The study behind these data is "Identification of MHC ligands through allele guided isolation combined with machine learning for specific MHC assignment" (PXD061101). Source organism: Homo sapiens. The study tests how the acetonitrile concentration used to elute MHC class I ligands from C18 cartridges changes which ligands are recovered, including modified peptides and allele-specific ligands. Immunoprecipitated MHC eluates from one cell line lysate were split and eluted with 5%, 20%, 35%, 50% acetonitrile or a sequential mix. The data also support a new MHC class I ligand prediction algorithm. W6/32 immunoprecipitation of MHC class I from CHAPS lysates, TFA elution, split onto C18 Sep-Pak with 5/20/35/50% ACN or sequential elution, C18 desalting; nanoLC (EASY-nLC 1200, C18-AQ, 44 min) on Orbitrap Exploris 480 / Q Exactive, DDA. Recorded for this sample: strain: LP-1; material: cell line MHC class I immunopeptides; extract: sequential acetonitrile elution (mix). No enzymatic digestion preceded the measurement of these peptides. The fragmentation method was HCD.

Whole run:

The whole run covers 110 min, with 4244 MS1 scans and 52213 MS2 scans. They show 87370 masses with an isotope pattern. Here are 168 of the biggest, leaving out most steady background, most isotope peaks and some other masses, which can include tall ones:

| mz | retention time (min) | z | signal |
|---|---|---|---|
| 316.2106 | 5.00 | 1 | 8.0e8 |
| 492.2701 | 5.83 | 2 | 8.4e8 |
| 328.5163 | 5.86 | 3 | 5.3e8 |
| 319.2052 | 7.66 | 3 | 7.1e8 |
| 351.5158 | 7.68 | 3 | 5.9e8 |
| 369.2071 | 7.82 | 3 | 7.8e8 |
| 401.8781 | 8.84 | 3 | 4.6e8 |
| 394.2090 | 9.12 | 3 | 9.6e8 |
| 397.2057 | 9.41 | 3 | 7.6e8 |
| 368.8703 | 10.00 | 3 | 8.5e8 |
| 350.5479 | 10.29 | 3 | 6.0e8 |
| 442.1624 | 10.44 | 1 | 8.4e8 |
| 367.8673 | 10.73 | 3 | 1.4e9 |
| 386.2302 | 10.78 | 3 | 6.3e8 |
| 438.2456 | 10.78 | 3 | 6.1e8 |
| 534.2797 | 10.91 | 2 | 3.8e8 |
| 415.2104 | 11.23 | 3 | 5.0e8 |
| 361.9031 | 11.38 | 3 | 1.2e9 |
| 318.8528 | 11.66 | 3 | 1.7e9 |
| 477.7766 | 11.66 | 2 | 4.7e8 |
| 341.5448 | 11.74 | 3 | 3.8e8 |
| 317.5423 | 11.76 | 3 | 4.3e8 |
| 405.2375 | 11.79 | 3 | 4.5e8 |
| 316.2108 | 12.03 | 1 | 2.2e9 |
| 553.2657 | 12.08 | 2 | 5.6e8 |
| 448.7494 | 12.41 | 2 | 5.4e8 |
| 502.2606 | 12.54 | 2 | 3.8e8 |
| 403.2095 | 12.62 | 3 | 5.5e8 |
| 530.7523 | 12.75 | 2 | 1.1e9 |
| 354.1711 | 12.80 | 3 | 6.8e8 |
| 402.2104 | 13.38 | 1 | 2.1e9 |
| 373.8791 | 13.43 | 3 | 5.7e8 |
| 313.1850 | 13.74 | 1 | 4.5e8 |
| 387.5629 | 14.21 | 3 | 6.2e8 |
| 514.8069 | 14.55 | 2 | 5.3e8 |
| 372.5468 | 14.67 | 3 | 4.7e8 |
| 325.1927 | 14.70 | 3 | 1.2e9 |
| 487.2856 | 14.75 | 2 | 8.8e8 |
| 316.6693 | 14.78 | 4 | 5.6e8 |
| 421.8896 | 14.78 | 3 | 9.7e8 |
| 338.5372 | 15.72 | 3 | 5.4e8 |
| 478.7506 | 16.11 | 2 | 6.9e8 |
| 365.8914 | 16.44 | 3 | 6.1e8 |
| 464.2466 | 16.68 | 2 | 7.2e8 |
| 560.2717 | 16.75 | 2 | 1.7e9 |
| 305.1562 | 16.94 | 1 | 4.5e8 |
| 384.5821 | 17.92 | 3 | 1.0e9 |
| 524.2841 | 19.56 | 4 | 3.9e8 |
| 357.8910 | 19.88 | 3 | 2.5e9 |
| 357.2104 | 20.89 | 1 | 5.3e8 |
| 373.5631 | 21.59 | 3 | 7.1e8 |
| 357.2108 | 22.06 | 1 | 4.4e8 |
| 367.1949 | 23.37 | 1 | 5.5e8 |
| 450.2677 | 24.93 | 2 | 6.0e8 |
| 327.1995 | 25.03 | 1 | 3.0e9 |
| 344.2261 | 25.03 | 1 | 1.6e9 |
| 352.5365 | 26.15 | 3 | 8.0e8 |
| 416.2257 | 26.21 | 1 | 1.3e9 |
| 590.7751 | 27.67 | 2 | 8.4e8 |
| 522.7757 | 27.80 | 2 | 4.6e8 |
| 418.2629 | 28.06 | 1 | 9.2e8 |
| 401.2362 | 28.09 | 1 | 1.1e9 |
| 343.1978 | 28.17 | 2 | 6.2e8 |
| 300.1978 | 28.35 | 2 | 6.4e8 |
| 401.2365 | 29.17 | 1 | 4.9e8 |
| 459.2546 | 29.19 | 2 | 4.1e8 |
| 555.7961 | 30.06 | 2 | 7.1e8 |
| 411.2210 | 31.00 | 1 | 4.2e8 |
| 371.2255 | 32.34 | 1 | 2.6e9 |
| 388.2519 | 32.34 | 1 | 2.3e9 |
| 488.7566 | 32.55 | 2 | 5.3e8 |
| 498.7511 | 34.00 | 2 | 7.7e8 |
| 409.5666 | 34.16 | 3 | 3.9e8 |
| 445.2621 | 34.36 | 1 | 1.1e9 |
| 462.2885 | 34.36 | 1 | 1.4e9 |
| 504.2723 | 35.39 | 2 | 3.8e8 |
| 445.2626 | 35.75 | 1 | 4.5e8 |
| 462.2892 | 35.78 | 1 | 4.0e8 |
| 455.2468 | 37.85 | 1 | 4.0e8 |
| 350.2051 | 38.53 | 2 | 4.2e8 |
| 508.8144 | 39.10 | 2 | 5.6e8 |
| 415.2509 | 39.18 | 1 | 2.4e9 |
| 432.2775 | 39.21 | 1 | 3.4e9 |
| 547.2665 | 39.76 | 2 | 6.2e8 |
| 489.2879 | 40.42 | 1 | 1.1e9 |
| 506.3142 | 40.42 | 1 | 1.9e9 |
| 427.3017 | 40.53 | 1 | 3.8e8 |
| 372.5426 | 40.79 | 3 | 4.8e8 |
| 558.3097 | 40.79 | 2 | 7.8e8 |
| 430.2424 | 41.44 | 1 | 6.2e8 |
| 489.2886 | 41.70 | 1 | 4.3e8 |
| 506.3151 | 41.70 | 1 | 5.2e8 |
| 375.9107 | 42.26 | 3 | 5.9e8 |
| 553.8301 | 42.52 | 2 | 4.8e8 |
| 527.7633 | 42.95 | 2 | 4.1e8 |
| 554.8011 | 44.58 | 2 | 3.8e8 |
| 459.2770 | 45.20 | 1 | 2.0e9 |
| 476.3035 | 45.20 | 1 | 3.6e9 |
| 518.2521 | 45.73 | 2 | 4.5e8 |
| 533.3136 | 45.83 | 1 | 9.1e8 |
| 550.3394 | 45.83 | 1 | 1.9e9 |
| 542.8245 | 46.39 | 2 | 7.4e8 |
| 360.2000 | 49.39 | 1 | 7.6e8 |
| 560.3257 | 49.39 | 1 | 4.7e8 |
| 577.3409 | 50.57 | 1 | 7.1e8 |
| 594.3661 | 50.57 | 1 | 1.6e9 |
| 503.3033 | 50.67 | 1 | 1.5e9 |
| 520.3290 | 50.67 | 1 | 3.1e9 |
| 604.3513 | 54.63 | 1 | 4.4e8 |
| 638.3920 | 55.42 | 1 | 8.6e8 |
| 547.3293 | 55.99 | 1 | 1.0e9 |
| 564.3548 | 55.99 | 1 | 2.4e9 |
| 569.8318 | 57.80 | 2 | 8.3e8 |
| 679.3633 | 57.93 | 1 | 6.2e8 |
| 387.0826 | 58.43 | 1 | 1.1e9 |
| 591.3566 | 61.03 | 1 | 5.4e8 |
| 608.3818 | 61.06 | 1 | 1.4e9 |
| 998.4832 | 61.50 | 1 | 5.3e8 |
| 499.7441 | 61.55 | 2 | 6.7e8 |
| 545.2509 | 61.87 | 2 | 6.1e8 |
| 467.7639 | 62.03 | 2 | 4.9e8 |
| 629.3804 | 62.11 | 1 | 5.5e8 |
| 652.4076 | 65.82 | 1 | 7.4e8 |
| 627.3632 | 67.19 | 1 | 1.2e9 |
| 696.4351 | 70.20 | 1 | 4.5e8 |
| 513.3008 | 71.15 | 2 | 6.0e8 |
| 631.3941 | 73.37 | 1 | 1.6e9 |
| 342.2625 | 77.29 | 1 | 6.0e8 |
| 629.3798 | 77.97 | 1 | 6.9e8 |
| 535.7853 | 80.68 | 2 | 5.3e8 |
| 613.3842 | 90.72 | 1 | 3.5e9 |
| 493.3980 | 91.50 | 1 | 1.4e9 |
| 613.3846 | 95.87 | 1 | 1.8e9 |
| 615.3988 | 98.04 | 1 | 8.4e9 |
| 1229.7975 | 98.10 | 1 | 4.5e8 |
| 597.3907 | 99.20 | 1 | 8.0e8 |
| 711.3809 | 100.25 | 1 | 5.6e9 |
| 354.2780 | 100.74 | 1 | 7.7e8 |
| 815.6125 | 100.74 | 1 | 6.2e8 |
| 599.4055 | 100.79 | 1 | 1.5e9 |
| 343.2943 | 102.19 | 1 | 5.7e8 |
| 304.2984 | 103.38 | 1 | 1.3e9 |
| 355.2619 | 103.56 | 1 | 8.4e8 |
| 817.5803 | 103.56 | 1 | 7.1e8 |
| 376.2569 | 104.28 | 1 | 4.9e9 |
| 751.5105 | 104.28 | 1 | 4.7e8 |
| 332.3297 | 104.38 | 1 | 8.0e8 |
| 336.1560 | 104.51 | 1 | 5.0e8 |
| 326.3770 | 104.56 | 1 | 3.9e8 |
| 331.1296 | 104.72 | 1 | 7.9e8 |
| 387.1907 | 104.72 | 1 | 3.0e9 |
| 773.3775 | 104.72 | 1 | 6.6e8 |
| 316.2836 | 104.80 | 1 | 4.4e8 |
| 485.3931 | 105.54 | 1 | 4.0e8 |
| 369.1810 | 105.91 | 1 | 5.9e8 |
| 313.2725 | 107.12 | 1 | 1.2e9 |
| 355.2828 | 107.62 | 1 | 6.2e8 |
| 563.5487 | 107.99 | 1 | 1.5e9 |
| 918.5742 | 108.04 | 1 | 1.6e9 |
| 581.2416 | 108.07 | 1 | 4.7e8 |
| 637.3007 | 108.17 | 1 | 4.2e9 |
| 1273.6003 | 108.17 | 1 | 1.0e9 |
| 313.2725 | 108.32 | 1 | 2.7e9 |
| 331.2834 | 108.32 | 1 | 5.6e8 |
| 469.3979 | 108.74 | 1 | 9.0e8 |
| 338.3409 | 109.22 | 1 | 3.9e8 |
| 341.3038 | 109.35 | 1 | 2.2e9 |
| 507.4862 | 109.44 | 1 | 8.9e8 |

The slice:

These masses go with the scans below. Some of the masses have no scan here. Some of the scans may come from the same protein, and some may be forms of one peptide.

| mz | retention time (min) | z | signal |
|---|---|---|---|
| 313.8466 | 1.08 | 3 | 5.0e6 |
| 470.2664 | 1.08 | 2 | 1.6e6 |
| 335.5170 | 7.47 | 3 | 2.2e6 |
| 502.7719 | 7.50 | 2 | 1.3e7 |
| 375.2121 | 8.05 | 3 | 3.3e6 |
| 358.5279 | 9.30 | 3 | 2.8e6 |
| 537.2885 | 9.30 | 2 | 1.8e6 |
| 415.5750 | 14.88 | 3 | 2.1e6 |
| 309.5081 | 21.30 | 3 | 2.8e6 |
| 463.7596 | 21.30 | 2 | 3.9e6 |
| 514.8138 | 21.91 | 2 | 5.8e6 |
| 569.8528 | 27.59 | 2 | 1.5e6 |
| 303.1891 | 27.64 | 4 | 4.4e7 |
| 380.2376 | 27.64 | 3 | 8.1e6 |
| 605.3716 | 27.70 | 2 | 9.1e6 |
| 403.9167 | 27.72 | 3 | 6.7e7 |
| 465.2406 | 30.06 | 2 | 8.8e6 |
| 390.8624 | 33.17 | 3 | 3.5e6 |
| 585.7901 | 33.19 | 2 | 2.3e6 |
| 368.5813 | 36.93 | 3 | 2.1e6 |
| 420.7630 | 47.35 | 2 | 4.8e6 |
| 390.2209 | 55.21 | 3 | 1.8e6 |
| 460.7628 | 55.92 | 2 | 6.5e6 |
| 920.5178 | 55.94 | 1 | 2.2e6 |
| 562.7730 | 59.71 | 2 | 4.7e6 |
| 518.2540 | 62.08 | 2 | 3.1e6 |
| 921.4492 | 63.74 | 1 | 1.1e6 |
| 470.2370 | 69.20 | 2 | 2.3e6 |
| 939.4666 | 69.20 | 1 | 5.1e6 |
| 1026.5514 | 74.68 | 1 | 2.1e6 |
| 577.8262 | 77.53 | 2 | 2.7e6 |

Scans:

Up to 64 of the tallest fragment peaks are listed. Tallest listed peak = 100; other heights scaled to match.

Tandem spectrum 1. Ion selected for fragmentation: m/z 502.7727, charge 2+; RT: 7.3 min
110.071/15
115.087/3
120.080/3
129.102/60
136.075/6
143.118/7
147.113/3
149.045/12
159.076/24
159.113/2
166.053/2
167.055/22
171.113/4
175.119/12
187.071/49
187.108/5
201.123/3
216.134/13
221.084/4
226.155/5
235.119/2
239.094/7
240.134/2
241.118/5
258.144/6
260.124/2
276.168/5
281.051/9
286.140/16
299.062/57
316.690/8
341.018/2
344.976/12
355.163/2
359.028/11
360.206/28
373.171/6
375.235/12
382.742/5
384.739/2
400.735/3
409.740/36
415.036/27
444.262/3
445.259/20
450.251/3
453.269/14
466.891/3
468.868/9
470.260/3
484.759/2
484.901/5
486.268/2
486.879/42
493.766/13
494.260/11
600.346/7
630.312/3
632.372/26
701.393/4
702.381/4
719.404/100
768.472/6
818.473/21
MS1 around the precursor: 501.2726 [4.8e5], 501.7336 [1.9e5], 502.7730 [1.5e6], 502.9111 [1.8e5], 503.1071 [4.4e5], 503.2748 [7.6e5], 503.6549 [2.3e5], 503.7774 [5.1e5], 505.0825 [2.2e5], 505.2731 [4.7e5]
Ranked matches:
1. DAVSKEVTR [99%]
Ion assignments:
| m/z | ion |
|---|---|
| 143.118 | internal-AV-CO |
| 159.076 | a2 |
| 159.113 | internal-VS-CO |
| 171.113 | internal-AV |
| 175.119 | y1 |
| 187.071 | b2 |
| 187.108 | internal-VS |
| 201.123 | internal-VT |
| 216.134 | internal-SK |
| 258.144 | a3 |
| 276.168 | y2 |
| 286.140 | b3 |
| 316.690 | y5^2 |
| 355.163 | b4-H2O |
| 360.206 | y6^2 |
| 373.171 | b4 |
| 375.235 | y3 |
| 400.735 | y7-H2O^2 |
| 409.740 | y7^2 |
| 445.259 | y8^2 |
| 486.268 | y4-H2O |
| 493.766 | precursor-H2O^2 |
| 494.260 | precursor-NH3^2 |
| 630.312 | b6 |
| 632.372 | y5 |
| 701.393 | y6-H2O |
| 702.381 | y6-NH3 |
| 719.404 | y6 |
| 818.473 | y7 |

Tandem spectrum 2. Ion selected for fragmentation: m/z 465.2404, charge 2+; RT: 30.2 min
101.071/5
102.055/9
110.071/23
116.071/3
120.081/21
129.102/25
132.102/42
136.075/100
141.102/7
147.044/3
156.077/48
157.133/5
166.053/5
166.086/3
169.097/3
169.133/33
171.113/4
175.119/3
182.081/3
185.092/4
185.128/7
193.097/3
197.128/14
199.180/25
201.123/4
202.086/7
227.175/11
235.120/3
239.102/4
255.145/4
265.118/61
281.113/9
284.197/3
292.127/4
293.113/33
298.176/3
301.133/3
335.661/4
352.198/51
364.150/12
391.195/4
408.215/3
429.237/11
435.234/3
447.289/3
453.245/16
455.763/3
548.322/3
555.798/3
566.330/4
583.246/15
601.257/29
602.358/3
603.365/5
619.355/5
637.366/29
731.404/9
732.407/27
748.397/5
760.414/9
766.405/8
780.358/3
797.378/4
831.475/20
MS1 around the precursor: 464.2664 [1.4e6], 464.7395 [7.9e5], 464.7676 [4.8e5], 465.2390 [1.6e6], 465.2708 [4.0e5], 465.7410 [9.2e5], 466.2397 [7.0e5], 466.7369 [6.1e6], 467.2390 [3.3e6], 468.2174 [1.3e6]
Ranked matches:
1. YEALTPVH [99%]
Ion assignments:
| m/z | ion |
|---|---|
| 102.055 | E immonium |
| 110.071 | H immonium |
| 136.075 | Y immonium |
| 156.077 | y1 |
| 157.133 | internal-AL-CO |
| 169.133 | internal-PV-CO |
| 185.128 | internal-AL |
| 197.128 | internal-PV |
| 255.145 | y2 |
| 265.118 | a2 |
| 293.113 | b2 |
| 298.176 | internal-TPV |
| 352.198 | y3 |
| 364.150 | b3 |
| 435.234 | y4-H2O |
| 453.245 | y4 |
| 548.322 | y5-H2O |
| 566.330 | y5 |
| 619.355 | y6-H2O |
| 637.366 | y6 |
| 748.397 | y7-H2O |
| 766.405 | y7 |

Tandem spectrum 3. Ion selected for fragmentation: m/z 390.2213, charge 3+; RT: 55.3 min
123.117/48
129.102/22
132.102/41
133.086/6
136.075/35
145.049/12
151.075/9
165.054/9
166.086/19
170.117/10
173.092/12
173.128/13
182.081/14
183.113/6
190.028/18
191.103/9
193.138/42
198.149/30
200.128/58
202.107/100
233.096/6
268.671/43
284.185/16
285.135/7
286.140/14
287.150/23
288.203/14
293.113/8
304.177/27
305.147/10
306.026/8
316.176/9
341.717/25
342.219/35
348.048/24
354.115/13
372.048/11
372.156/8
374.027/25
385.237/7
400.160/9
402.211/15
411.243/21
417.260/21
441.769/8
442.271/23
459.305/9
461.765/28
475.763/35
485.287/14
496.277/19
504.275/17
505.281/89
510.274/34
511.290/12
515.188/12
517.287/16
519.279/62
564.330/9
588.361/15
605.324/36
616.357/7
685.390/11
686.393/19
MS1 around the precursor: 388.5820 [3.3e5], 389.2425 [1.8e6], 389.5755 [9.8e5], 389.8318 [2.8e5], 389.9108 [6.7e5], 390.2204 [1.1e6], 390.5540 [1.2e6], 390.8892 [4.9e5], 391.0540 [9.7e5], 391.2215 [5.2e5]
Ranked matches:
1. FRLFTRESL [99%]
Ion assignments:
| m/z | ion |
|---|---|
| 132.102 | y1 |
| 200.128 | b3-H2O^2 |
| 287.150 | b2-NH3 |
| 304.177 | b2 |
| 411.243 | b6^2 |
| 417.260 | b3 |
| 475.763 | b7^2 |
| 504.275 | y4 |
| 510.274 | b8-H2O^2 |
| 511.290 | y8^2 |
| 519.279 | b8^2 |
| 564.330 | b4 |
| 605.324 | y5 |

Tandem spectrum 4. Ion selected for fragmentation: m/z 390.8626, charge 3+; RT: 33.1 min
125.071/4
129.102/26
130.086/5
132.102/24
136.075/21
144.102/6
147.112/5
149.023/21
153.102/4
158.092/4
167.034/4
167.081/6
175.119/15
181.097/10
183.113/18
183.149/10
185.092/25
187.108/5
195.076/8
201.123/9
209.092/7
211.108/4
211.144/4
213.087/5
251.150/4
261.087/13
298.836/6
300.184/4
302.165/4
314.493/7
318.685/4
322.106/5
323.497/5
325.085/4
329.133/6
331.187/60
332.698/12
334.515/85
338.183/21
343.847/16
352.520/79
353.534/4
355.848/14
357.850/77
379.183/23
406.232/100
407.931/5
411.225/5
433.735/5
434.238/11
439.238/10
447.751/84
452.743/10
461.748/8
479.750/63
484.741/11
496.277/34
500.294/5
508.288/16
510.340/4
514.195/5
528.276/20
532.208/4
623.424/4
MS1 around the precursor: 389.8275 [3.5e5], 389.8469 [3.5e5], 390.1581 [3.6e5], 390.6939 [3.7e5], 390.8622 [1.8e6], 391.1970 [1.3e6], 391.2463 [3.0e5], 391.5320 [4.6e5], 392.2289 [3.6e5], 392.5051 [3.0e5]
Ranked matches:
1. DPM[Oxidation]FRGIYR [99%]
Ion assignments:
| m/z | ion |
|---|---|
| 136.075 | Y immonium |
| 158.092 | y1-NH3 |
| 175.119 | y1 |
| 185.092 | a2 |
| 195.076 | b2-H2O |
| 213.087 | b2 |
| 332.698 | y5^2 |
| 338.183 | y2 |
| 352.520 | y8^3 |
| 406.232 | y6^2 |
| 434.238 | y3-NH3 |
| 447.751 | y7-CH4SO^2 |
| 479.750 | y7^2 |
| 496.277 | y8-CH4SO^2 |
| 508.288 | y4 |
| 528.276 | y8^2 |

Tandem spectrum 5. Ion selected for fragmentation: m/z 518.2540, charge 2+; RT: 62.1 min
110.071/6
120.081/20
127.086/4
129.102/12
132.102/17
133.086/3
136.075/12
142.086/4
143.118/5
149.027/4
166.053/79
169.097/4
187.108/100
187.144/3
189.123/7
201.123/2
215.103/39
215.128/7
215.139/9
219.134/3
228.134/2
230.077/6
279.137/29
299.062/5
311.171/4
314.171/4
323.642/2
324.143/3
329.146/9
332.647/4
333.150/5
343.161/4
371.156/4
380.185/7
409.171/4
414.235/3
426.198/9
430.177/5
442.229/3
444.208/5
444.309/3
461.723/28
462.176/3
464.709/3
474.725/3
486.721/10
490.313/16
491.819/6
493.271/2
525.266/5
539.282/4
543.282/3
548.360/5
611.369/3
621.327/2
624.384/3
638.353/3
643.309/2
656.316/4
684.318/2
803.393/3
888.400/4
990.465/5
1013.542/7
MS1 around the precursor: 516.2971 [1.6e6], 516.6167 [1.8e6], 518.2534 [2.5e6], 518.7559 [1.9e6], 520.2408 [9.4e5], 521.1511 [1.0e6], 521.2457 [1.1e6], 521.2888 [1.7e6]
Ranked matches:
1. DVVDNLTLM[Oxidation] [99%]
Ion assignments:
| m/z | ion |
|---|---|
| 166.053 | y1 |
| 187.108 | a2 |
| 215.103 | b2 |
| 215.139 | y2-CH4SO |
| 228.134 | internal-NL |
| 230.077 | internal-DN |
| 279.137 | y2 |
| 314.171 | b3 |
| 329.146 | internal-VDN |
| 343.161 | internal-DNL |
| 380.185 | y3 |
| 442.229 | internal-VDNL |
| 444.208 | internal-DNLT |
| 493.271 | y4 |
| 803.393 | y7-H2O |

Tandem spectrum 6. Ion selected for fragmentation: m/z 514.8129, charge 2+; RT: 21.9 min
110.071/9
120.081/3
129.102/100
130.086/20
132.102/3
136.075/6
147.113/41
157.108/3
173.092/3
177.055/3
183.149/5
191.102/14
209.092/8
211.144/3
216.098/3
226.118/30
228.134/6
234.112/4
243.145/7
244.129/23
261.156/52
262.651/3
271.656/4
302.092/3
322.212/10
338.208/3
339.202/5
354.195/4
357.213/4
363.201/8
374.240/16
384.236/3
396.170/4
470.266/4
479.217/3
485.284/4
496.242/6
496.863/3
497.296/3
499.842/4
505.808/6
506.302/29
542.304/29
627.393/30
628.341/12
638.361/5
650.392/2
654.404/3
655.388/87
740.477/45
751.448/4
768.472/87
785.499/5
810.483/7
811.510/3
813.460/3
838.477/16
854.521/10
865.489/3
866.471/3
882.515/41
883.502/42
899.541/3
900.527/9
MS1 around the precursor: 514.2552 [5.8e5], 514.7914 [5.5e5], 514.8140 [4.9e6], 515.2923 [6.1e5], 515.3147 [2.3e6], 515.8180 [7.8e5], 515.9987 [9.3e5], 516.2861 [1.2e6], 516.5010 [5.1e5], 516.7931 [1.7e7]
Ranked matches:
1. RLNTGILNK [99%]
Ion assignments:
| m/z | ion |
|---|---|
| 129.102 | y1-H2O |
| 130.086 | y1-NH3 |
| 147.113 | y1 |
| 216.098 | internal-NT |
| 228.134 | internal-LN |
| 243.145 | b4^2 |
| 244.129 | y2-NH3 |
| 261.156 | y2 |
| 262.651 | b5-H2O^2 |
| 271.656 | b5^2 |
| 357.213 | y3-NH3 |
| 374.240 | y3 |
| 384.236 | b3 |
| 485.284 | b4 |
| 505.808 | precursor-H2O^2 |
| 506.302 | precursor-NH3^2 |
| 542.304 | b5 |
| 627.393 | a6 |
| 638.361 | b6-NH3 |
| 655.388 | b6 |
| 740.477 | a7 |
| 751.448 | b7-NH3 |
| 768.472 | b7 |
| 854.521 | a8 |
| 865.489 | b8-NH3 |
| 882.515 | b8 |

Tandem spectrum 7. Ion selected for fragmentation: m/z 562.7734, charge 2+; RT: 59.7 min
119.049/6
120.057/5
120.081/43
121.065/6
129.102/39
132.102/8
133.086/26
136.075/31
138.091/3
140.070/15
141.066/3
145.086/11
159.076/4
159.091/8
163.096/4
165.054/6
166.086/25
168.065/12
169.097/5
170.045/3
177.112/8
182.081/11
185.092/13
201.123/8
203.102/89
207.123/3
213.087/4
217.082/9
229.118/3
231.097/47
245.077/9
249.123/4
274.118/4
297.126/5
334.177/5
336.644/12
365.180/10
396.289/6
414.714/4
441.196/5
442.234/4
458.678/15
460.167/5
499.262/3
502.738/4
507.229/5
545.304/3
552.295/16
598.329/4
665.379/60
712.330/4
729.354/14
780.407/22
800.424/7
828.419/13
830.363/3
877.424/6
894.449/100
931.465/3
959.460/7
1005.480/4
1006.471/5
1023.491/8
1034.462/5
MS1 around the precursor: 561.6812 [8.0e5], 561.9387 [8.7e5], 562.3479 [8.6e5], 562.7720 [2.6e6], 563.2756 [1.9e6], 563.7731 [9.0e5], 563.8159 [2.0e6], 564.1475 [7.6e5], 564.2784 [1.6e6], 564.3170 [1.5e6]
Ranked matches:
1. TENDIRVMF [99%]
Ion assignments:
| m/z | ion |
|---|---|
| 120.081 | F immonium |
| 166.086 | y1 |
| 201.123 | internal-DI-CO |
| 203.102 | a2 |
| 213.087 | b2-H2O |
| 229.118 | internal-DI |
| 231.097 | b2 |
| 297.126 | y2 |
| 365.180 | b6^2 |
| 414.714 | b7^2 |
| 460.167 | b4 |
| 499.262 | internal-NDIR |
| 552.295 | y4 |
| 665.379 | y5 |
| 712.330 | b6-NH3 |
| 729.354 | b6 |
| 780.407 | y6 |
| 800.424 | a7 |
| 828.419 | b7 |
| 877.424 | y7-NH3 |
| 894.449 | y7 |
| 931.465 | a8 |
| 959.460 | b8 |
| 1005.480 | y8-H2O |
| 1006.471 | y8-NH3 |
| 1023.491 | y8 |

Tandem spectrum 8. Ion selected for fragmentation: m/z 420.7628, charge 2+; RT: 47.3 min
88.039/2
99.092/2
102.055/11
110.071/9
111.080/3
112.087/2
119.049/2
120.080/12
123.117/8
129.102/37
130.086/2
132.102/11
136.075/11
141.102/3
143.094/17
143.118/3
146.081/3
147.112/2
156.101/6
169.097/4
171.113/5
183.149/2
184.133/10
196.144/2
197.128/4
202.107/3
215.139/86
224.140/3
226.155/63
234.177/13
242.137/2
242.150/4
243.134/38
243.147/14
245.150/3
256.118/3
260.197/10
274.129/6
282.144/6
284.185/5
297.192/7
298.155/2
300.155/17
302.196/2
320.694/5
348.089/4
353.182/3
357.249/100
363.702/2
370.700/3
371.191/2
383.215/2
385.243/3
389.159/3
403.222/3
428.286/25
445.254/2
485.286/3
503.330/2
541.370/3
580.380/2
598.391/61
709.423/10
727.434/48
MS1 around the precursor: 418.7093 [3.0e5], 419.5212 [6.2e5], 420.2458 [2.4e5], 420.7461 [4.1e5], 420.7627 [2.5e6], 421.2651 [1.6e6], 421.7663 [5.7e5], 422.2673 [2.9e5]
Ranked matches:
1. IEGLAPKL [70%]
2. LEGIIAPK [25%]
The evidence is split between these peptides.
Ion assignments, taking the likeliest candidate:
| m/z | ion |
|---|---|
| 102.055 | E immonium |
| 132.102 | y1 |
| 141.102 | internal-AP-CO |
| 143.118 | internal-GL-CO |
| 169.097 | internal-AP |
| 171.113 | internal-GL |
| 215.139 | a2 |
| 226.155 | internal-PK |
| 242.150 | internal-GLA |
| 243.134 | b2 |
| 260.197 | y2 |
| 282.144 | b3-H2O |
| 297.192 | internal-APK |
| 300.155 | b3 |
| 357.249 | y3 |
| 371.191 | internal-EGLA |
| 428.286 | y4 |
| 541.370 | y5 |
| 598.391 | y6 |
| 709.423 | b7 |
| 727.434 | y7 |

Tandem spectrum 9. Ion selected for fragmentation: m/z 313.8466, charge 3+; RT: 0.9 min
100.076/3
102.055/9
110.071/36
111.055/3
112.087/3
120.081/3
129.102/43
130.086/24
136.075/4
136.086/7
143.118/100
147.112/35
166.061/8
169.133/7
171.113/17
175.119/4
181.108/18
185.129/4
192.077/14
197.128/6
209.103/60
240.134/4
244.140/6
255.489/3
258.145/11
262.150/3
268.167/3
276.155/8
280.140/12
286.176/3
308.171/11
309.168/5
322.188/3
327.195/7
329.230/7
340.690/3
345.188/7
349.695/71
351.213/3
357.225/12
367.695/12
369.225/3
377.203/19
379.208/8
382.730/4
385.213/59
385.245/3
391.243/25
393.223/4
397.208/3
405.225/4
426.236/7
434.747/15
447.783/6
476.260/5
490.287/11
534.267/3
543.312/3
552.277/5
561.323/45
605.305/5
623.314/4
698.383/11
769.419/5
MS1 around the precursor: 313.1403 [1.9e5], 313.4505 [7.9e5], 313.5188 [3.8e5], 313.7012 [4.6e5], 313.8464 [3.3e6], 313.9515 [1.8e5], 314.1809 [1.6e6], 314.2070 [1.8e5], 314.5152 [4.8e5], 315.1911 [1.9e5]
Ranked matches:
1. AVAHALTEK [99%]
Ion assignments:
| m/z | ion |
|---|---|
| 102.055 | E immonium |
| 110.071 | H immonium |
| 129.102 | y1-H2O |
| 130.086 | y1-NH3 |
| 143.118 | a2 |
| 147.112 | y1 |
| 171.113 | b2 |
| 181.108 | internal-AH-CO |
| 185.129 | internal-AL |
| 209.103 | internal-AH |
| 258.145 | y2-H2O |
| 268.167 | internal-ALT-H2O |
| 276.155 | y2 |
| 280.140 | internal-AHA |
| 286.176 | internal-ALT |
| 308.171 | precursor-NH3^3 |
| 322.188 | internal-HAL |
| 340.690 | y6-H2O^2 |
| 349.695 | y6^2 |
| 351.213 | a4 |
| 377.203 | y3 |
| 379.208 | b4 |
| 385.213 | y7^2 |
| 393.223 | internal-AHAL |
| 426.236 | y8-NH3^2 |
| 434.747 | y8^2 |
| 490.287 | y4 |
| 543.312 | y5-H2O |
| 561.323 | y5 |
| 698.383 | y6 |
| 769.419 | y7 |

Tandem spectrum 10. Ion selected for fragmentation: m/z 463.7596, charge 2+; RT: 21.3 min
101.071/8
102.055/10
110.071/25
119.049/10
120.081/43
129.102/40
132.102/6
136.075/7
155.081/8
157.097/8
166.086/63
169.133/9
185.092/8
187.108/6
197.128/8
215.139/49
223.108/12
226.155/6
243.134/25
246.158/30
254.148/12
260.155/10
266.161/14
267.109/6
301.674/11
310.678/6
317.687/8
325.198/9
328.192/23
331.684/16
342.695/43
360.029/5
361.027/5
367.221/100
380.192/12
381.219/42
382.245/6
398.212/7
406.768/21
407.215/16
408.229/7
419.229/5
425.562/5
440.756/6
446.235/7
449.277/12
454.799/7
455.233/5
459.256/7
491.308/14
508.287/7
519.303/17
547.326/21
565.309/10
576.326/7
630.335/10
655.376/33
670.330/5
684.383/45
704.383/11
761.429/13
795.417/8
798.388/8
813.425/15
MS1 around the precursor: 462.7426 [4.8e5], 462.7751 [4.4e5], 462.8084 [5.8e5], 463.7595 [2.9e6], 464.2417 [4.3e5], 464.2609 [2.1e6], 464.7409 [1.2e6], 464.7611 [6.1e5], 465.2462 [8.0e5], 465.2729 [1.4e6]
Ranked matches:
1. LEHKGPVF [99%]
Ion assignments:
| m/z | ion |
|---|---|
| 102.055 | E immonium |
| 110.071 | H immonium |
| 120.081 | F immonium |
| 155.081 | internal-GP |
| 166.086 | y1 |
| 169.133 | internal-PV-CO |
| 197.128 | internal-PV |
| 215.139 | a2 |
| 243.134 | b2 |
| 254.148 | internal-GPV |
| 266.161 | internal-HK |
| 267.109 | internal-EH |
| 331.684 | b6^2 |
| 342.695 | y6^2 |
| 380.192 | b3 |
| 381.219 | b7^2 |
| 382.245 | internal-KGPV |
| 398.212 | y7-H2O^2 |
| 407.215 | y7^2 |
| 419.229 | y4 |
| 508.287 | b4 |
| 547.326 | y5 |
| 565.309 | b5 |
| 684.383 | y6 |
| 761.429 | b7 |
| 795.417 | y7-H2O |
| 813.425 | y7 |

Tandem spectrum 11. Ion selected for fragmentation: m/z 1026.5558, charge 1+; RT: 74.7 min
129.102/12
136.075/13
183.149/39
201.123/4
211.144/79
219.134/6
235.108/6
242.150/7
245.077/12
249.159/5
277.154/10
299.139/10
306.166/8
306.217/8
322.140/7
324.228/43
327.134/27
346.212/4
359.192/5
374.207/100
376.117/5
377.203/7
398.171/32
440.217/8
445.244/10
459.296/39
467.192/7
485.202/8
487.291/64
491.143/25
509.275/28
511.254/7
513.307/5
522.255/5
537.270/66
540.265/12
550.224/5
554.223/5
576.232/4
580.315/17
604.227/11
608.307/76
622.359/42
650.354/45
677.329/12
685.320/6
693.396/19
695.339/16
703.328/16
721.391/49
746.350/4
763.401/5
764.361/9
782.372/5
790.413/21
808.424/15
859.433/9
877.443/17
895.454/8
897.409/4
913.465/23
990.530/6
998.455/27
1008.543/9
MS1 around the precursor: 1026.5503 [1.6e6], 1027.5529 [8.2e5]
Ranked matches:
1. IPIYYASSL [90%]
Ion assignments:
| m/z | ion |
|---|---|
| 136.075 | Y immonium |
| 183.149 | a2 |
| 201.123 | y2-H2O |
| 211.144 | b2 |
| 219.134 | y2 |
| 235.108 | internal-YA |
| 249.159 | internal-IY-CO |
| 277.154 | internal-IY |
| 299.139 | internal-YY-CO |
| 306.166 | y3 |
| 322.140 | internal-YAS |
| 324.228 | b3 |
| 327.134 | internal-YY |
| 359.192 | y4-H2O |
| 374.207 | internal-PIY |
| 377.203 | y4 |
| 398.171 | internal-YYA |
| 440.217 | internal-IYY |
| 459.296 | a4 |
| 485.202 | internal-YYAS |
| 487.291 | b4 |
| 511.254 | internal-IYYA |
| 522.255 | y5-H2O |
| 537.270 | internal-PIYY |
| 540.265 | y5 |
| 608.307 | internal-PIYYA |
| 622.359 | a5 |
| 650.354 | b5 |
| 685.320 | y6-H2O |
| 693.396 | a6 |
| 695.339 | internal-PIYYAS |
| 703.328 | y6 |
| 721.391 | b6 |
| 790.413 | b7-H2O |
| 808.424 | b7 |
| 877.443 | b8-H2O |
| 895.454 | b8 |
| 913.465 | y8 |
| 1008.543 | precursor-H2O |

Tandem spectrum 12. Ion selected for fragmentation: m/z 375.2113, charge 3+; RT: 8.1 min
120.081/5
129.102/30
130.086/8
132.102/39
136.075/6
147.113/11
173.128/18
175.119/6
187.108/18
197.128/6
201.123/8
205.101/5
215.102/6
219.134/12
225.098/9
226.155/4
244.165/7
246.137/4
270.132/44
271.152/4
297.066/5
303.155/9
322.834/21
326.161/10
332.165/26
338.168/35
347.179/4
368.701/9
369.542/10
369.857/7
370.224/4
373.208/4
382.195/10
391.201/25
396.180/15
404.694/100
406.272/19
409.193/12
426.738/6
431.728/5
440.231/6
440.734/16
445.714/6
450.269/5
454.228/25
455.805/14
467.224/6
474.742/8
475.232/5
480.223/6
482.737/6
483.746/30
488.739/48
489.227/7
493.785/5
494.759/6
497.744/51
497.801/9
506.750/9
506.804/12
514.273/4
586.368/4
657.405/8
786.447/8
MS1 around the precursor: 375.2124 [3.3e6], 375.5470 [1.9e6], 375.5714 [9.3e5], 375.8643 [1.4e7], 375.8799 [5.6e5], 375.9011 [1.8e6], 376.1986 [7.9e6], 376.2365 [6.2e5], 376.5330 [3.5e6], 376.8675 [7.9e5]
Ranked matches:
1. HSLEASRVPK [99%]
Ion assignments:
| m/z | ion |
|---|---|
| 129.102 | y1-H2O |
| 130.086 | y1-NH3 |
| 147.113 | y1 |
| 225.098 | b2 |
| 226.155 | y2-H2O |
| 244.165 | y2 |
| 382.195 | b7-H2O^2 |
| 391.201 | b7^2 |
| 431.728 | b8-H2O^2 |
| 440.734 | b8^2 |
| 450.269 | y8^2 |
| 467.224 | b4 |
| 493.785 | y9^2 |
| 586.368 | y5 |
| 657.405 | y6 |
| 786.447 | y7 |

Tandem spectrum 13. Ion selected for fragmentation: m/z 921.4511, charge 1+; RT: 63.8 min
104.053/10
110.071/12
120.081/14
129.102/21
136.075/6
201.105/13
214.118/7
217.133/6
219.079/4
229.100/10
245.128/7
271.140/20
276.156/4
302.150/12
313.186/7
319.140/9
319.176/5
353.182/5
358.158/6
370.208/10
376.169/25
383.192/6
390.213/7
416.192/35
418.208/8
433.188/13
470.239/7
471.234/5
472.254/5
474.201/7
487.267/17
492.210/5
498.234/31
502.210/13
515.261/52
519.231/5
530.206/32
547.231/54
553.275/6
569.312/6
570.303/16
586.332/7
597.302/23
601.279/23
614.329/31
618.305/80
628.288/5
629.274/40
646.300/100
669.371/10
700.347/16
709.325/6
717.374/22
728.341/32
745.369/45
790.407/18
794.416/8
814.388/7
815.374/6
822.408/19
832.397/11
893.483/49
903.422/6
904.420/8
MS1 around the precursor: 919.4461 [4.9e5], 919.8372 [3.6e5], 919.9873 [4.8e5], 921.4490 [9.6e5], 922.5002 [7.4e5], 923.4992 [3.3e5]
Ranked matches:
1. MPFGNVVSA [99%]
Ion assignments:
| m/z | ion |
|---|---|
| 104.053 | M immonium |
| 120.081 | F immonium |
| 201.105 | a2 |
| 214.118 | internal-NV |
| 217.133 | internal-PF-CO |
| 229.100 | b2 |
| 245.128 | internal-PF |
| 271.140 | internal-GNV |
| 276.156 | y3 |
| 302.150 | internal-PFG |
| 313.186 | internal-NVV |
| 319.140 | internal-FGN |
| 370.208 | internal-GNVV |
| 376.169 | b3 |
| 416.192 | internal-PFGN |
| 418.208 | internal-FGNV |
| 433.188 | b4 |
| 515.261 | internal-PFGNV |
| 530.206 | b5-NH3 |
| 547.231 | b5 |
| 614.329 | internal-PFGNVV |
| 618.305 | a6 |
| 628.288 | b6-H2O |
| 629.274 | b6-NH3 |
| 646.300 | b6 |
| 717.374 | a7 |
| 728.341 | b7-NH3 |
| 745.369 | b7 |
| 790.407 | y8 |
| 814.388 | b8-H2O |
| 815.374 | b8-NH3 |
| 832.397 | b8 |
| 904.420 | precursor-NH3 |

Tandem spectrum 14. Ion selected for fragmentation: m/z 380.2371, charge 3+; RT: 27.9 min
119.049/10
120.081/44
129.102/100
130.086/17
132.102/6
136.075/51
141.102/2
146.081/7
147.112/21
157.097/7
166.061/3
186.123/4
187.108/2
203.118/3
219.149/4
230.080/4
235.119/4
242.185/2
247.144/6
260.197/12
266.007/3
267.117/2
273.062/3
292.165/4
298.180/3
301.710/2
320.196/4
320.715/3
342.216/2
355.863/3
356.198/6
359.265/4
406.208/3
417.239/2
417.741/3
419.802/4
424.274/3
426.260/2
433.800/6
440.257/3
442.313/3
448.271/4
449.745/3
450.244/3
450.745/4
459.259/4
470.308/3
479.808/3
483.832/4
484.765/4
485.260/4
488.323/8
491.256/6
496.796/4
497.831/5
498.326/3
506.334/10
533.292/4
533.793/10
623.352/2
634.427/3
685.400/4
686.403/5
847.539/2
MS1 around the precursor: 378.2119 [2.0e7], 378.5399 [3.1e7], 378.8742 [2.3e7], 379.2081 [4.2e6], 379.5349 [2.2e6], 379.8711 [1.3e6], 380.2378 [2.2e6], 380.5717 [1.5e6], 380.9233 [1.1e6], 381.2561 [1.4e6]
Ranked matches:
1. YKNVKFVLK [99%]
Ion assignments:
| m/z | ion |
|---|---|
| 120.081 | F immonium |
| 129.102 | y1-H2O |
| 130.086 | y1-NH3 |
| 136.075 | Y immonium |
| 147.112 | y1 |
| 219.149 | internal-FV-CO |
| 242.185 | y2-H2O |
| 247.144 | internal-FV |
| 260.197 | y2 |
| 292.165 | b2 |
| 359.265 | y3 |
| 406.208 | b3 |
| 424.274 | y7^2 |
| 440.257 | b7^2 |
| 470.308 | internal-KNVK |
| 479.808 | y8-NH3^2 |
| 488.323 | y8^2 |
| 496.796 | b8^2 |
| 506.334 | y4 |
| 634.427 | y5 |
| 847.539 | y7 |

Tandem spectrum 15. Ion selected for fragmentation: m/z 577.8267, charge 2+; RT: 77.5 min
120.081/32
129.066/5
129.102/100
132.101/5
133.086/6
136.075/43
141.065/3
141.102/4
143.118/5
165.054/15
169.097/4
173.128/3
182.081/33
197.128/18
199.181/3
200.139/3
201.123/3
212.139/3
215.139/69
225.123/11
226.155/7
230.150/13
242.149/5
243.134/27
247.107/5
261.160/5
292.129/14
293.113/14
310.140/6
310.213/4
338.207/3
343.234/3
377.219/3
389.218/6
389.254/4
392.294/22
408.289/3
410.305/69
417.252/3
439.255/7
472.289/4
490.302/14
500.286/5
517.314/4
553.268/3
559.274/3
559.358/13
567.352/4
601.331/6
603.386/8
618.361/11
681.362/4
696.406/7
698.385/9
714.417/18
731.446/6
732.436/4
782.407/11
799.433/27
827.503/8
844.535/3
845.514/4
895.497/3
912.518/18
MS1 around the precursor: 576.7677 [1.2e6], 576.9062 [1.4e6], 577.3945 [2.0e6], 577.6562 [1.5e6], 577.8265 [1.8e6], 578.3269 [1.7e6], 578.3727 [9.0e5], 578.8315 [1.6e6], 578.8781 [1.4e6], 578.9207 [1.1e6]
Ranked matches:
1. ELITKFLQY [99%]
Ion assignments:
| m/z | ion |
|---|---|
| 120.081 | F immonium |
| 136.075 | Y immonium |
| 182.081 | y1 |
| 212.139 | internal-TK-H2O |
| 215.139 | a2 |
| 225.123 | b2-H2O |
| 230.150 | internal-TK |
| 242.149 | internal-LQ |
| 243.134 | b2 |
| 261.160 | internal-FL |
| 292.129 | y2-H2O |
| 293.113 | y2-NH3 |
| 310.140 | y2 |
| 338.207 | b3-H2O |
| 343.234 | internal-ITK |
| 377.219 | internal-TKF |
| 389.218 | internal-FLQ |
| 389.254 | internal-KFL |
| 439.255 | b4-H2O |
| 490.302 | internal-ITKF |
| 517.314 | internal-KFLQ |
| 553.268 | y4-NH3 |
| 567.352 | b5-H2O |
| 681.362 | y5-NH3 |
| 698.385 | y5 |
| 714.417 | b6-H2O |
| 782.407 | y6-NH3 |
| 799.433 | y6 |
| 827.503 | b7-H2O |
| 845.514 | b7 |
| 895.497 | y7-NH3 |
| 912.518 | y7 |

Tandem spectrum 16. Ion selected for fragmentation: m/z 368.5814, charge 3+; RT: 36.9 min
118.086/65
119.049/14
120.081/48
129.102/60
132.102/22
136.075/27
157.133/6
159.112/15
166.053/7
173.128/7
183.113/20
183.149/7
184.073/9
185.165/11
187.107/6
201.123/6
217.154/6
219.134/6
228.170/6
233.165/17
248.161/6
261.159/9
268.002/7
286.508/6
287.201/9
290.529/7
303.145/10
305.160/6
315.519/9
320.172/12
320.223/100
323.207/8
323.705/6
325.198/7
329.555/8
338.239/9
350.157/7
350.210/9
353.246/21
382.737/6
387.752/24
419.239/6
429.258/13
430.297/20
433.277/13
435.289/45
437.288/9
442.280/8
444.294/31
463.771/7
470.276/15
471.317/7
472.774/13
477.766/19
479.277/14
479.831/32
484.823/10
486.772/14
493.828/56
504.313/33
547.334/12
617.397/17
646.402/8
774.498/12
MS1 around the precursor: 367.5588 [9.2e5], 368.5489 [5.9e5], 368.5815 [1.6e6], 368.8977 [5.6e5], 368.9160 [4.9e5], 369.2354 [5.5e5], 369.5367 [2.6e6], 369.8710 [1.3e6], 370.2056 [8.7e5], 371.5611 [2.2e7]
Ranked matches:
1. YRVKVKLVV [99%]
Ion assignments:
| m/z | ion |
|---|---|
| 118.086 | y1 |
| 136.075 | Y immonium |
| 217.154 | y2 |
| 303.145 | b2-NH3 |
| 320.172 | b2 |
| 323.705 | b5^2 |
| 387.752 | b6^2 |
| 419.239 | b3 |
| 435.289 | b7-H2O^2 |
| 444.294 | b7^2 |
| 484.823 | b8-H2O^2 |
| 493.828 | b8^2 |
| 547.334 | b4 |
| 646.402 | b5 |
| 774.498 | b6 |

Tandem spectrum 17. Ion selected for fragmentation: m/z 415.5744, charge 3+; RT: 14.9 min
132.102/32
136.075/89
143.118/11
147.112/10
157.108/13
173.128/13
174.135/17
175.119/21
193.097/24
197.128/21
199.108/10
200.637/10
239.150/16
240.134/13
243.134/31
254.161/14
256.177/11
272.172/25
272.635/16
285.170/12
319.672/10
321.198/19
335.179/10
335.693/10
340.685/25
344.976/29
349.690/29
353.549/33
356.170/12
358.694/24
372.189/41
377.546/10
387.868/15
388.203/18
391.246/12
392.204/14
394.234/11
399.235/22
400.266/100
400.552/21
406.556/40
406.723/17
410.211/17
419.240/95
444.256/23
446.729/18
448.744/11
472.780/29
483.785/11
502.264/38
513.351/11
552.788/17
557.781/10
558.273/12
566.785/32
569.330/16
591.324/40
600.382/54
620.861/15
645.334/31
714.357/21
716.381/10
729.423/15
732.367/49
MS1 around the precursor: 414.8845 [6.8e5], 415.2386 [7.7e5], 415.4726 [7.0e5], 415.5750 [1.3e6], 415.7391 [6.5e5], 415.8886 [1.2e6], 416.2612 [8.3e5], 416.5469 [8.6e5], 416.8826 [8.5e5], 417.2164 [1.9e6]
Ranked matches:
1. RVYPESIPRK [99%]
Ion assignments:
| m/z | ion |
|---|---|
| 136.075 | Y immonium |
| 147.112 | y1 |
| 200.637 | y3^2 |
| 239.150 | b2-NH3 |
| 256.177 | b2 |
| 391.246 | a3 |
| 400.266 | y3 |
| 419.240 | b3 |
| 513.351 | y4 |
| 600.382 | y5 |
| 645.334 | b5 |
| 714.357 | b6-H2O |
| 729.423 | y6 |
| 732.367 | b6 |

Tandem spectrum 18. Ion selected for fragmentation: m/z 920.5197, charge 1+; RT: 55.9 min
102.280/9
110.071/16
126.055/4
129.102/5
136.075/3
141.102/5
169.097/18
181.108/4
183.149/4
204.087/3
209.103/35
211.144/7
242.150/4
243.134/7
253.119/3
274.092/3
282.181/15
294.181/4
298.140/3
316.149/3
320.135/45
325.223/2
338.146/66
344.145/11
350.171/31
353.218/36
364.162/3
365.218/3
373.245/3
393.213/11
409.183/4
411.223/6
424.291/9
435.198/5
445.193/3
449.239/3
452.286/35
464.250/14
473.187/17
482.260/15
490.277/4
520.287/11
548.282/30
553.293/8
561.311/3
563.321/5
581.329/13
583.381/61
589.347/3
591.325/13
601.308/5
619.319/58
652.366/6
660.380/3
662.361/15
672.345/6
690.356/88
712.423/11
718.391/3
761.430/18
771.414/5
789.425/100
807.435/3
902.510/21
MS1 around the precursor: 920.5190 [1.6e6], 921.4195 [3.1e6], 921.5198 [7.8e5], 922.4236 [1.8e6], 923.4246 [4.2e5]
Ranked matches:
1. HAEPLAAVL [99%]
Ion assignments:
| m/z | ion |
|---|---|
| 110.071 | H immonium |
| 181.108 | a2 |
| 183.149 | internal-PL-CO |
| 209.103 | b2 |
| 211.144 | internal-PL |
| 242.150 | internal-AAV |
| 282.181 | internal-PLA |
| 298.140 | internal-AEP |
| 338.146 | b3 |
| 353.218 | internal-PLAA |
| 373.245 | y4 |
| 411.223 | internal-AEPL |
| 435.198 | b4 |
| 452.286 | internal-PLAAV |
| 520.287 | a5 |
| 548.282 | b5 |
| 583.381 | y6 |
| 591.325 | a6 |
| 601.308 | b6-H2O |
| 619.319 | b6 |
| 662.361 | a7 |
| 672.345 | b7-H2O |
| 690.356 | b7 |
| 712.423 | y7 |
| 761.430 | a8 |
| 771.414 | b8-H2O |
| 789.425 | b8 |
| 902.510 | precursor-H2O |

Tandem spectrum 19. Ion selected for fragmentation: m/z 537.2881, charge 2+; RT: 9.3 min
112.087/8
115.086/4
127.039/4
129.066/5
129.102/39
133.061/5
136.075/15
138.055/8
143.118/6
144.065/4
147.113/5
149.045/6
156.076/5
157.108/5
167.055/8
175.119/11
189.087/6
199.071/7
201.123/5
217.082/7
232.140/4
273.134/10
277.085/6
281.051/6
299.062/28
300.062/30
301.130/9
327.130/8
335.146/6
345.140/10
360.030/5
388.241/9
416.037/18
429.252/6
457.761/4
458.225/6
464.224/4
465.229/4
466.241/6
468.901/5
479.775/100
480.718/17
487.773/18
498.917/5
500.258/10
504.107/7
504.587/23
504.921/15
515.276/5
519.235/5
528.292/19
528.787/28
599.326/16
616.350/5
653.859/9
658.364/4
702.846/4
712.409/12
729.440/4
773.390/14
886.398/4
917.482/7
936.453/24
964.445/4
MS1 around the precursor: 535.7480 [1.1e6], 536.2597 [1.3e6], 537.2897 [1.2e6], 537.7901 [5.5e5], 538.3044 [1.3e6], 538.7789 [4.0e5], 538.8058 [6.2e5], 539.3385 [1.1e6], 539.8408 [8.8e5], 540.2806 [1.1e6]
Ranked matches:
1. DTQLVERGR [99%]
Ion assignments:
| m/z | ion |
|---|---|
| 112.087 | R-NH3 immonium |
| 157.108 | y1-H2O |
| 175.119 | y1 |
| 189.087 | a2 |
| 199.071 | b2-H2O |
| 217.082 | b2 |
| 232.140 | y2 |
| 327.130 | b3-H2O |
| 345.140 | b3 |
| 388.241 | y3 |
| 429.252 | y7^2 |
| 458.225 | b4 |
| 479.775 | y8^2 |
| 500.258 | y4-NH3 |
| 599.326 | y5-NH3 |
| 616.350 | y5 |
| 712.409 | y6-NH3 |
| 729.440 | y6 |

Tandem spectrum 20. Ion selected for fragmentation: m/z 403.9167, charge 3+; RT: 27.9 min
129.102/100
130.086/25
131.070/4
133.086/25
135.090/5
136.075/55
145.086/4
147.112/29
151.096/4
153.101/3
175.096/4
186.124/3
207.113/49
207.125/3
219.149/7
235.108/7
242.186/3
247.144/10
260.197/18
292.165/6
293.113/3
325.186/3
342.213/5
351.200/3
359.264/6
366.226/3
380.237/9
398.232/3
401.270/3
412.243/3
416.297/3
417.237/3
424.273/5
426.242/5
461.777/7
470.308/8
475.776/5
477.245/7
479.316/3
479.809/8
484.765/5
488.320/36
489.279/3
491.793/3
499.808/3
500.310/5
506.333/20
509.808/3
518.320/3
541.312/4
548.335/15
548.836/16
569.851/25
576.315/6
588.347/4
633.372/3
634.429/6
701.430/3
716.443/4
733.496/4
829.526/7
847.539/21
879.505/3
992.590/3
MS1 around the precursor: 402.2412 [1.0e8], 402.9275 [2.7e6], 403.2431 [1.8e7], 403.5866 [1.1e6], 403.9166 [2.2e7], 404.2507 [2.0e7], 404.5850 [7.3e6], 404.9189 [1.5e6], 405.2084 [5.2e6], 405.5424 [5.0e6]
Against scan 14, this peptide measures about 71.04 Da heavier. Shared peaks include that scan's y1, y2, y3, y4, y5, y7, y7^2 and y8^2. Moved by the same mass, divided by the ion's charge: that scan's b3 to 477.245 (b4 here), b7^2 to 475.776 (b8^2 here).
Ranked matches:
1. AYKNVKFVLK [99%]
Ion assignments:
| m/z | ion |
|---|---|
| 129.102 | y1-H2O |
| 130.086 | y1-NH3 |
| 136.075 | Y immonium |
| 147.112 | y1 |
| 207.113 | a2 |
| 219.149 | internal-FV-CO |
| 235.108 | b2 |
| 242.186 | y2-H2O |
| 247.144 | internal-FV |
| 260.197 | y2 |
| 292.165 | internal-YK |
| 342.213 | internal-KNV |
| 359.264 | y3 |
| 380.237 | y9^3 |
| 417.237 | b7-H2O^2 |
| 424.273 | y7^2 |
| 426.242 | b7^2 |
| 470.308 | internal-KNVK |
| 475.776 | b8^2 |
| 477.245 | b4 |
| 479.809 | y8-NH3^2 |
| 488.320 | y8^2 |
| 489.279 | internal-NVKF |
| 506.333 | y4 |
| 569.851 | y9^2 |
| 576.315 | b5 |
| 634.429 | y5 |
| 733.496 | y6 |
| 847.539 | y7 |

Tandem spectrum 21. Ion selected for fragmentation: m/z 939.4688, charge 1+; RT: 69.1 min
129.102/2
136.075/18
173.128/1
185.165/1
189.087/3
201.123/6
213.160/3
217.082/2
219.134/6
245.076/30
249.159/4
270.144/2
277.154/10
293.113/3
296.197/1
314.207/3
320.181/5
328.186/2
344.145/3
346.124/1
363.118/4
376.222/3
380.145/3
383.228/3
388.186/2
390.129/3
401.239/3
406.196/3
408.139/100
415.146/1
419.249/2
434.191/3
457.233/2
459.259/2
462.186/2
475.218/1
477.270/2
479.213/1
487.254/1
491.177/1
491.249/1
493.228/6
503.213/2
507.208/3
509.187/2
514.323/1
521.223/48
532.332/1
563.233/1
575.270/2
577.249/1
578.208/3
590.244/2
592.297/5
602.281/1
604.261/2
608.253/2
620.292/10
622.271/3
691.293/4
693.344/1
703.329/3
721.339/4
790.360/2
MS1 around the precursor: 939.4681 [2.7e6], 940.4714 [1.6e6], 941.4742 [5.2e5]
Ranked matches:
1. DEYLVTSI [99%]
Ion assignments:
| m/z | ion |
|---|---|
| 136.075 | Y immonium |
| 185.165 | internal-LV-CO |
| 189.087 | internal-TS |
| 201.123 | y2-H2O |
| 213.160 | internal-LV |
| 217.082 | a2 |
| 219.134 | y2 |
| 245.076 | b2 |
| 249.159 | internal-YL-CO |
| 277.154 | internal-YL |
| 293.113 | internal-EY |
| 296.197 | internal-LVT-H2O |
| 314.207 | internal-LVT |
| 320.181 | y3 |
| 376.222 | internal-YLV |
| 380.145 | a3 |
| 388.186 | internal-EYL-H2O |
| 401.239 | y4-H2O |
| 406.196 | internal-EYL |
| 408.139 | b3 |
| 419.249 | y4 |
| 477.270 | internal-YLVT |
| 493.228 | a4 |
| 503.213 | b4-H2O |
| 514.323 | y5-H2O |
| 521.223 | b4 |
| 532.332 | y5 |
| 592.297 | a5 |
| 602.281 | b5-H2O |
| 620.292 | b5 |
| 693.344 | a6 |
| 703.329 | b6-H2O |
| 721.339 | b6 |
| 790.360 | b7-H2O |

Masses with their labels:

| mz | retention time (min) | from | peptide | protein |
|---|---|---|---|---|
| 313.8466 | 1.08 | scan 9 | AVAHALTEK | CCT3 |
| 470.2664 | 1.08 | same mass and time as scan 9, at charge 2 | AVAHALTEK | CCT3 |
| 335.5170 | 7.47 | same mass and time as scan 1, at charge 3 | DAVSKEVTR | SSR3 |
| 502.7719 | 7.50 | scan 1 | DAVSKEVTR | SSR3 |
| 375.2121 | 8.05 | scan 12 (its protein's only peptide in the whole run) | HSLEASRVPK | MDM1 (rests on one peptide) |
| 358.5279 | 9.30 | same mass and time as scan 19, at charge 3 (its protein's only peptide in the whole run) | DTQLVERGR | DIDO1 (rests on one peptide) |
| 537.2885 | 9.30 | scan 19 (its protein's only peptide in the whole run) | DTQLVERGR | DIDO1 (rests on one peptide) |
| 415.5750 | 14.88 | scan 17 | RVYPESIPRK | RADX |
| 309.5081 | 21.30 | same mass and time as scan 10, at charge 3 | LEHKGPVF | TOP1 |
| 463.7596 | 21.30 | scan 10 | LEHKGPVF | TOP1 |
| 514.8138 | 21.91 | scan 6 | RLNTGILNK | TOP1 |
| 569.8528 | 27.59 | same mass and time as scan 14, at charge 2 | YKNVKFVLK | SSR3 |
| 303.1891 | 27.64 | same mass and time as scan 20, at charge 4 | AYKNVKFVLK | SSR3 |
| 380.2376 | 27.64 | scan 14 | YKNVKFVLK | SSR3 |
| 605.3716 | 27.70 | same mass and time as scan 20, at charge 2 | AYKNVKFVLK | SSR3 |
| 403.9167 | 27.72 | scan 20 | AYKNVKFVLK | SSR3 |
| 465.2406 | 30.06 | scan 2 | YEALTPVH | CPSF3 |
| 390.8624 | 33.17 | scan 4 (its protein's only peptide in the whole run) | DPM[Oxidation]FRGIYR | TATDN1 (rests on one peptide) |
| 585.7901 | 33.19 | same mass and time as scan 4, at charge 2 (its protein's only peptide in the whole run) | DPM[Oxidation]FRGIYR | TATDN1 (rests on one peptide) |
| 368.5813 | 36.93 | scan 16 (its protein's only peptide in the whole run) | YRVKVKLVV | ARRB2 (rests on one peptide) |
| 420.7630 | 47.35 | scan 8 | IEGLAPKL (uncertain) | TOMM5, if the peptide is right |
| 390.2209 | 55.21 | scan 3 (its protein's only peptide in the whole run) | FRLFTRESL | SCN3A (rests on one peptide) |
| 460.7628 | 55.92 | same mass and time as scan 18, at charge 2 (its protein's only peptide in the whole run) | HAEPLAAVL | PLEKHM3 (rests on one peptide) |
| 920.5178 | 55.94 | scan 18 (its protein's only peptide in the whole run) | HAEPLAAVL | PLEKHM3 (rests on one peptide) |
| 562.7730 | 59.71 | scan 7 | TENDIRVMF | CELF1 |
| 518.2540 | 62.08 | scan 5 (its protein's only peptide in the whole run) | DVVDNLTLM[Oxidation] | ABRAXAS1 (rests on one peptide) |
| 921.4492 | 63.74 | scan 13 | MPFGNVVSA | CELF1 |
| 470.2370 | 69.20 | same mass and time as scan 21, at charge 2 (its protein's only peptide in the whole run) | DEYLVTSI | MTMR4 (rests on one peptide) |
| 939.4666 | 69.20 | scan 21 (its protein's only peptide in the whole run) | DEYLVTSI | MTMR4 (rests on one peptide) |
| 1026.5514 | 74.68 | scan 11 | IPIYYASSL | CPSF3 |
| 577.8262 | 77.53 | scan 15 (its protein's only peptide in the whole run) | ELITKFLQY | CDK17 (rests on one peptide) |

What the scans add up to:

- Scans 1, 14 and 20: 3 peptides of Translocon-associated protein subunit gamma (SSR3, Q9UNL2). These scans cover residues 76-85 and 94-102 of its 185 residues.
- Scans 2 and 11: 2 peptides of Cleavage and polyadenylation specificity factor subunit 3 (CPSF3, Q9UKF6). These scans cover residues 266-274 and 677-684 of its 684 residues.
- Scans 6 and 10: 2 peptides of DNA topoisomerase 1 (TOP1, P11387). These scans cover residues 220-227 and 567-575 of its 765 residues.
- Scans 7 and 13: 2 peptides of CUGBP Elav-like family member 1 (CELF1, Q92879). These scans cover residues 120-128 and 422-430 of its 486 residues.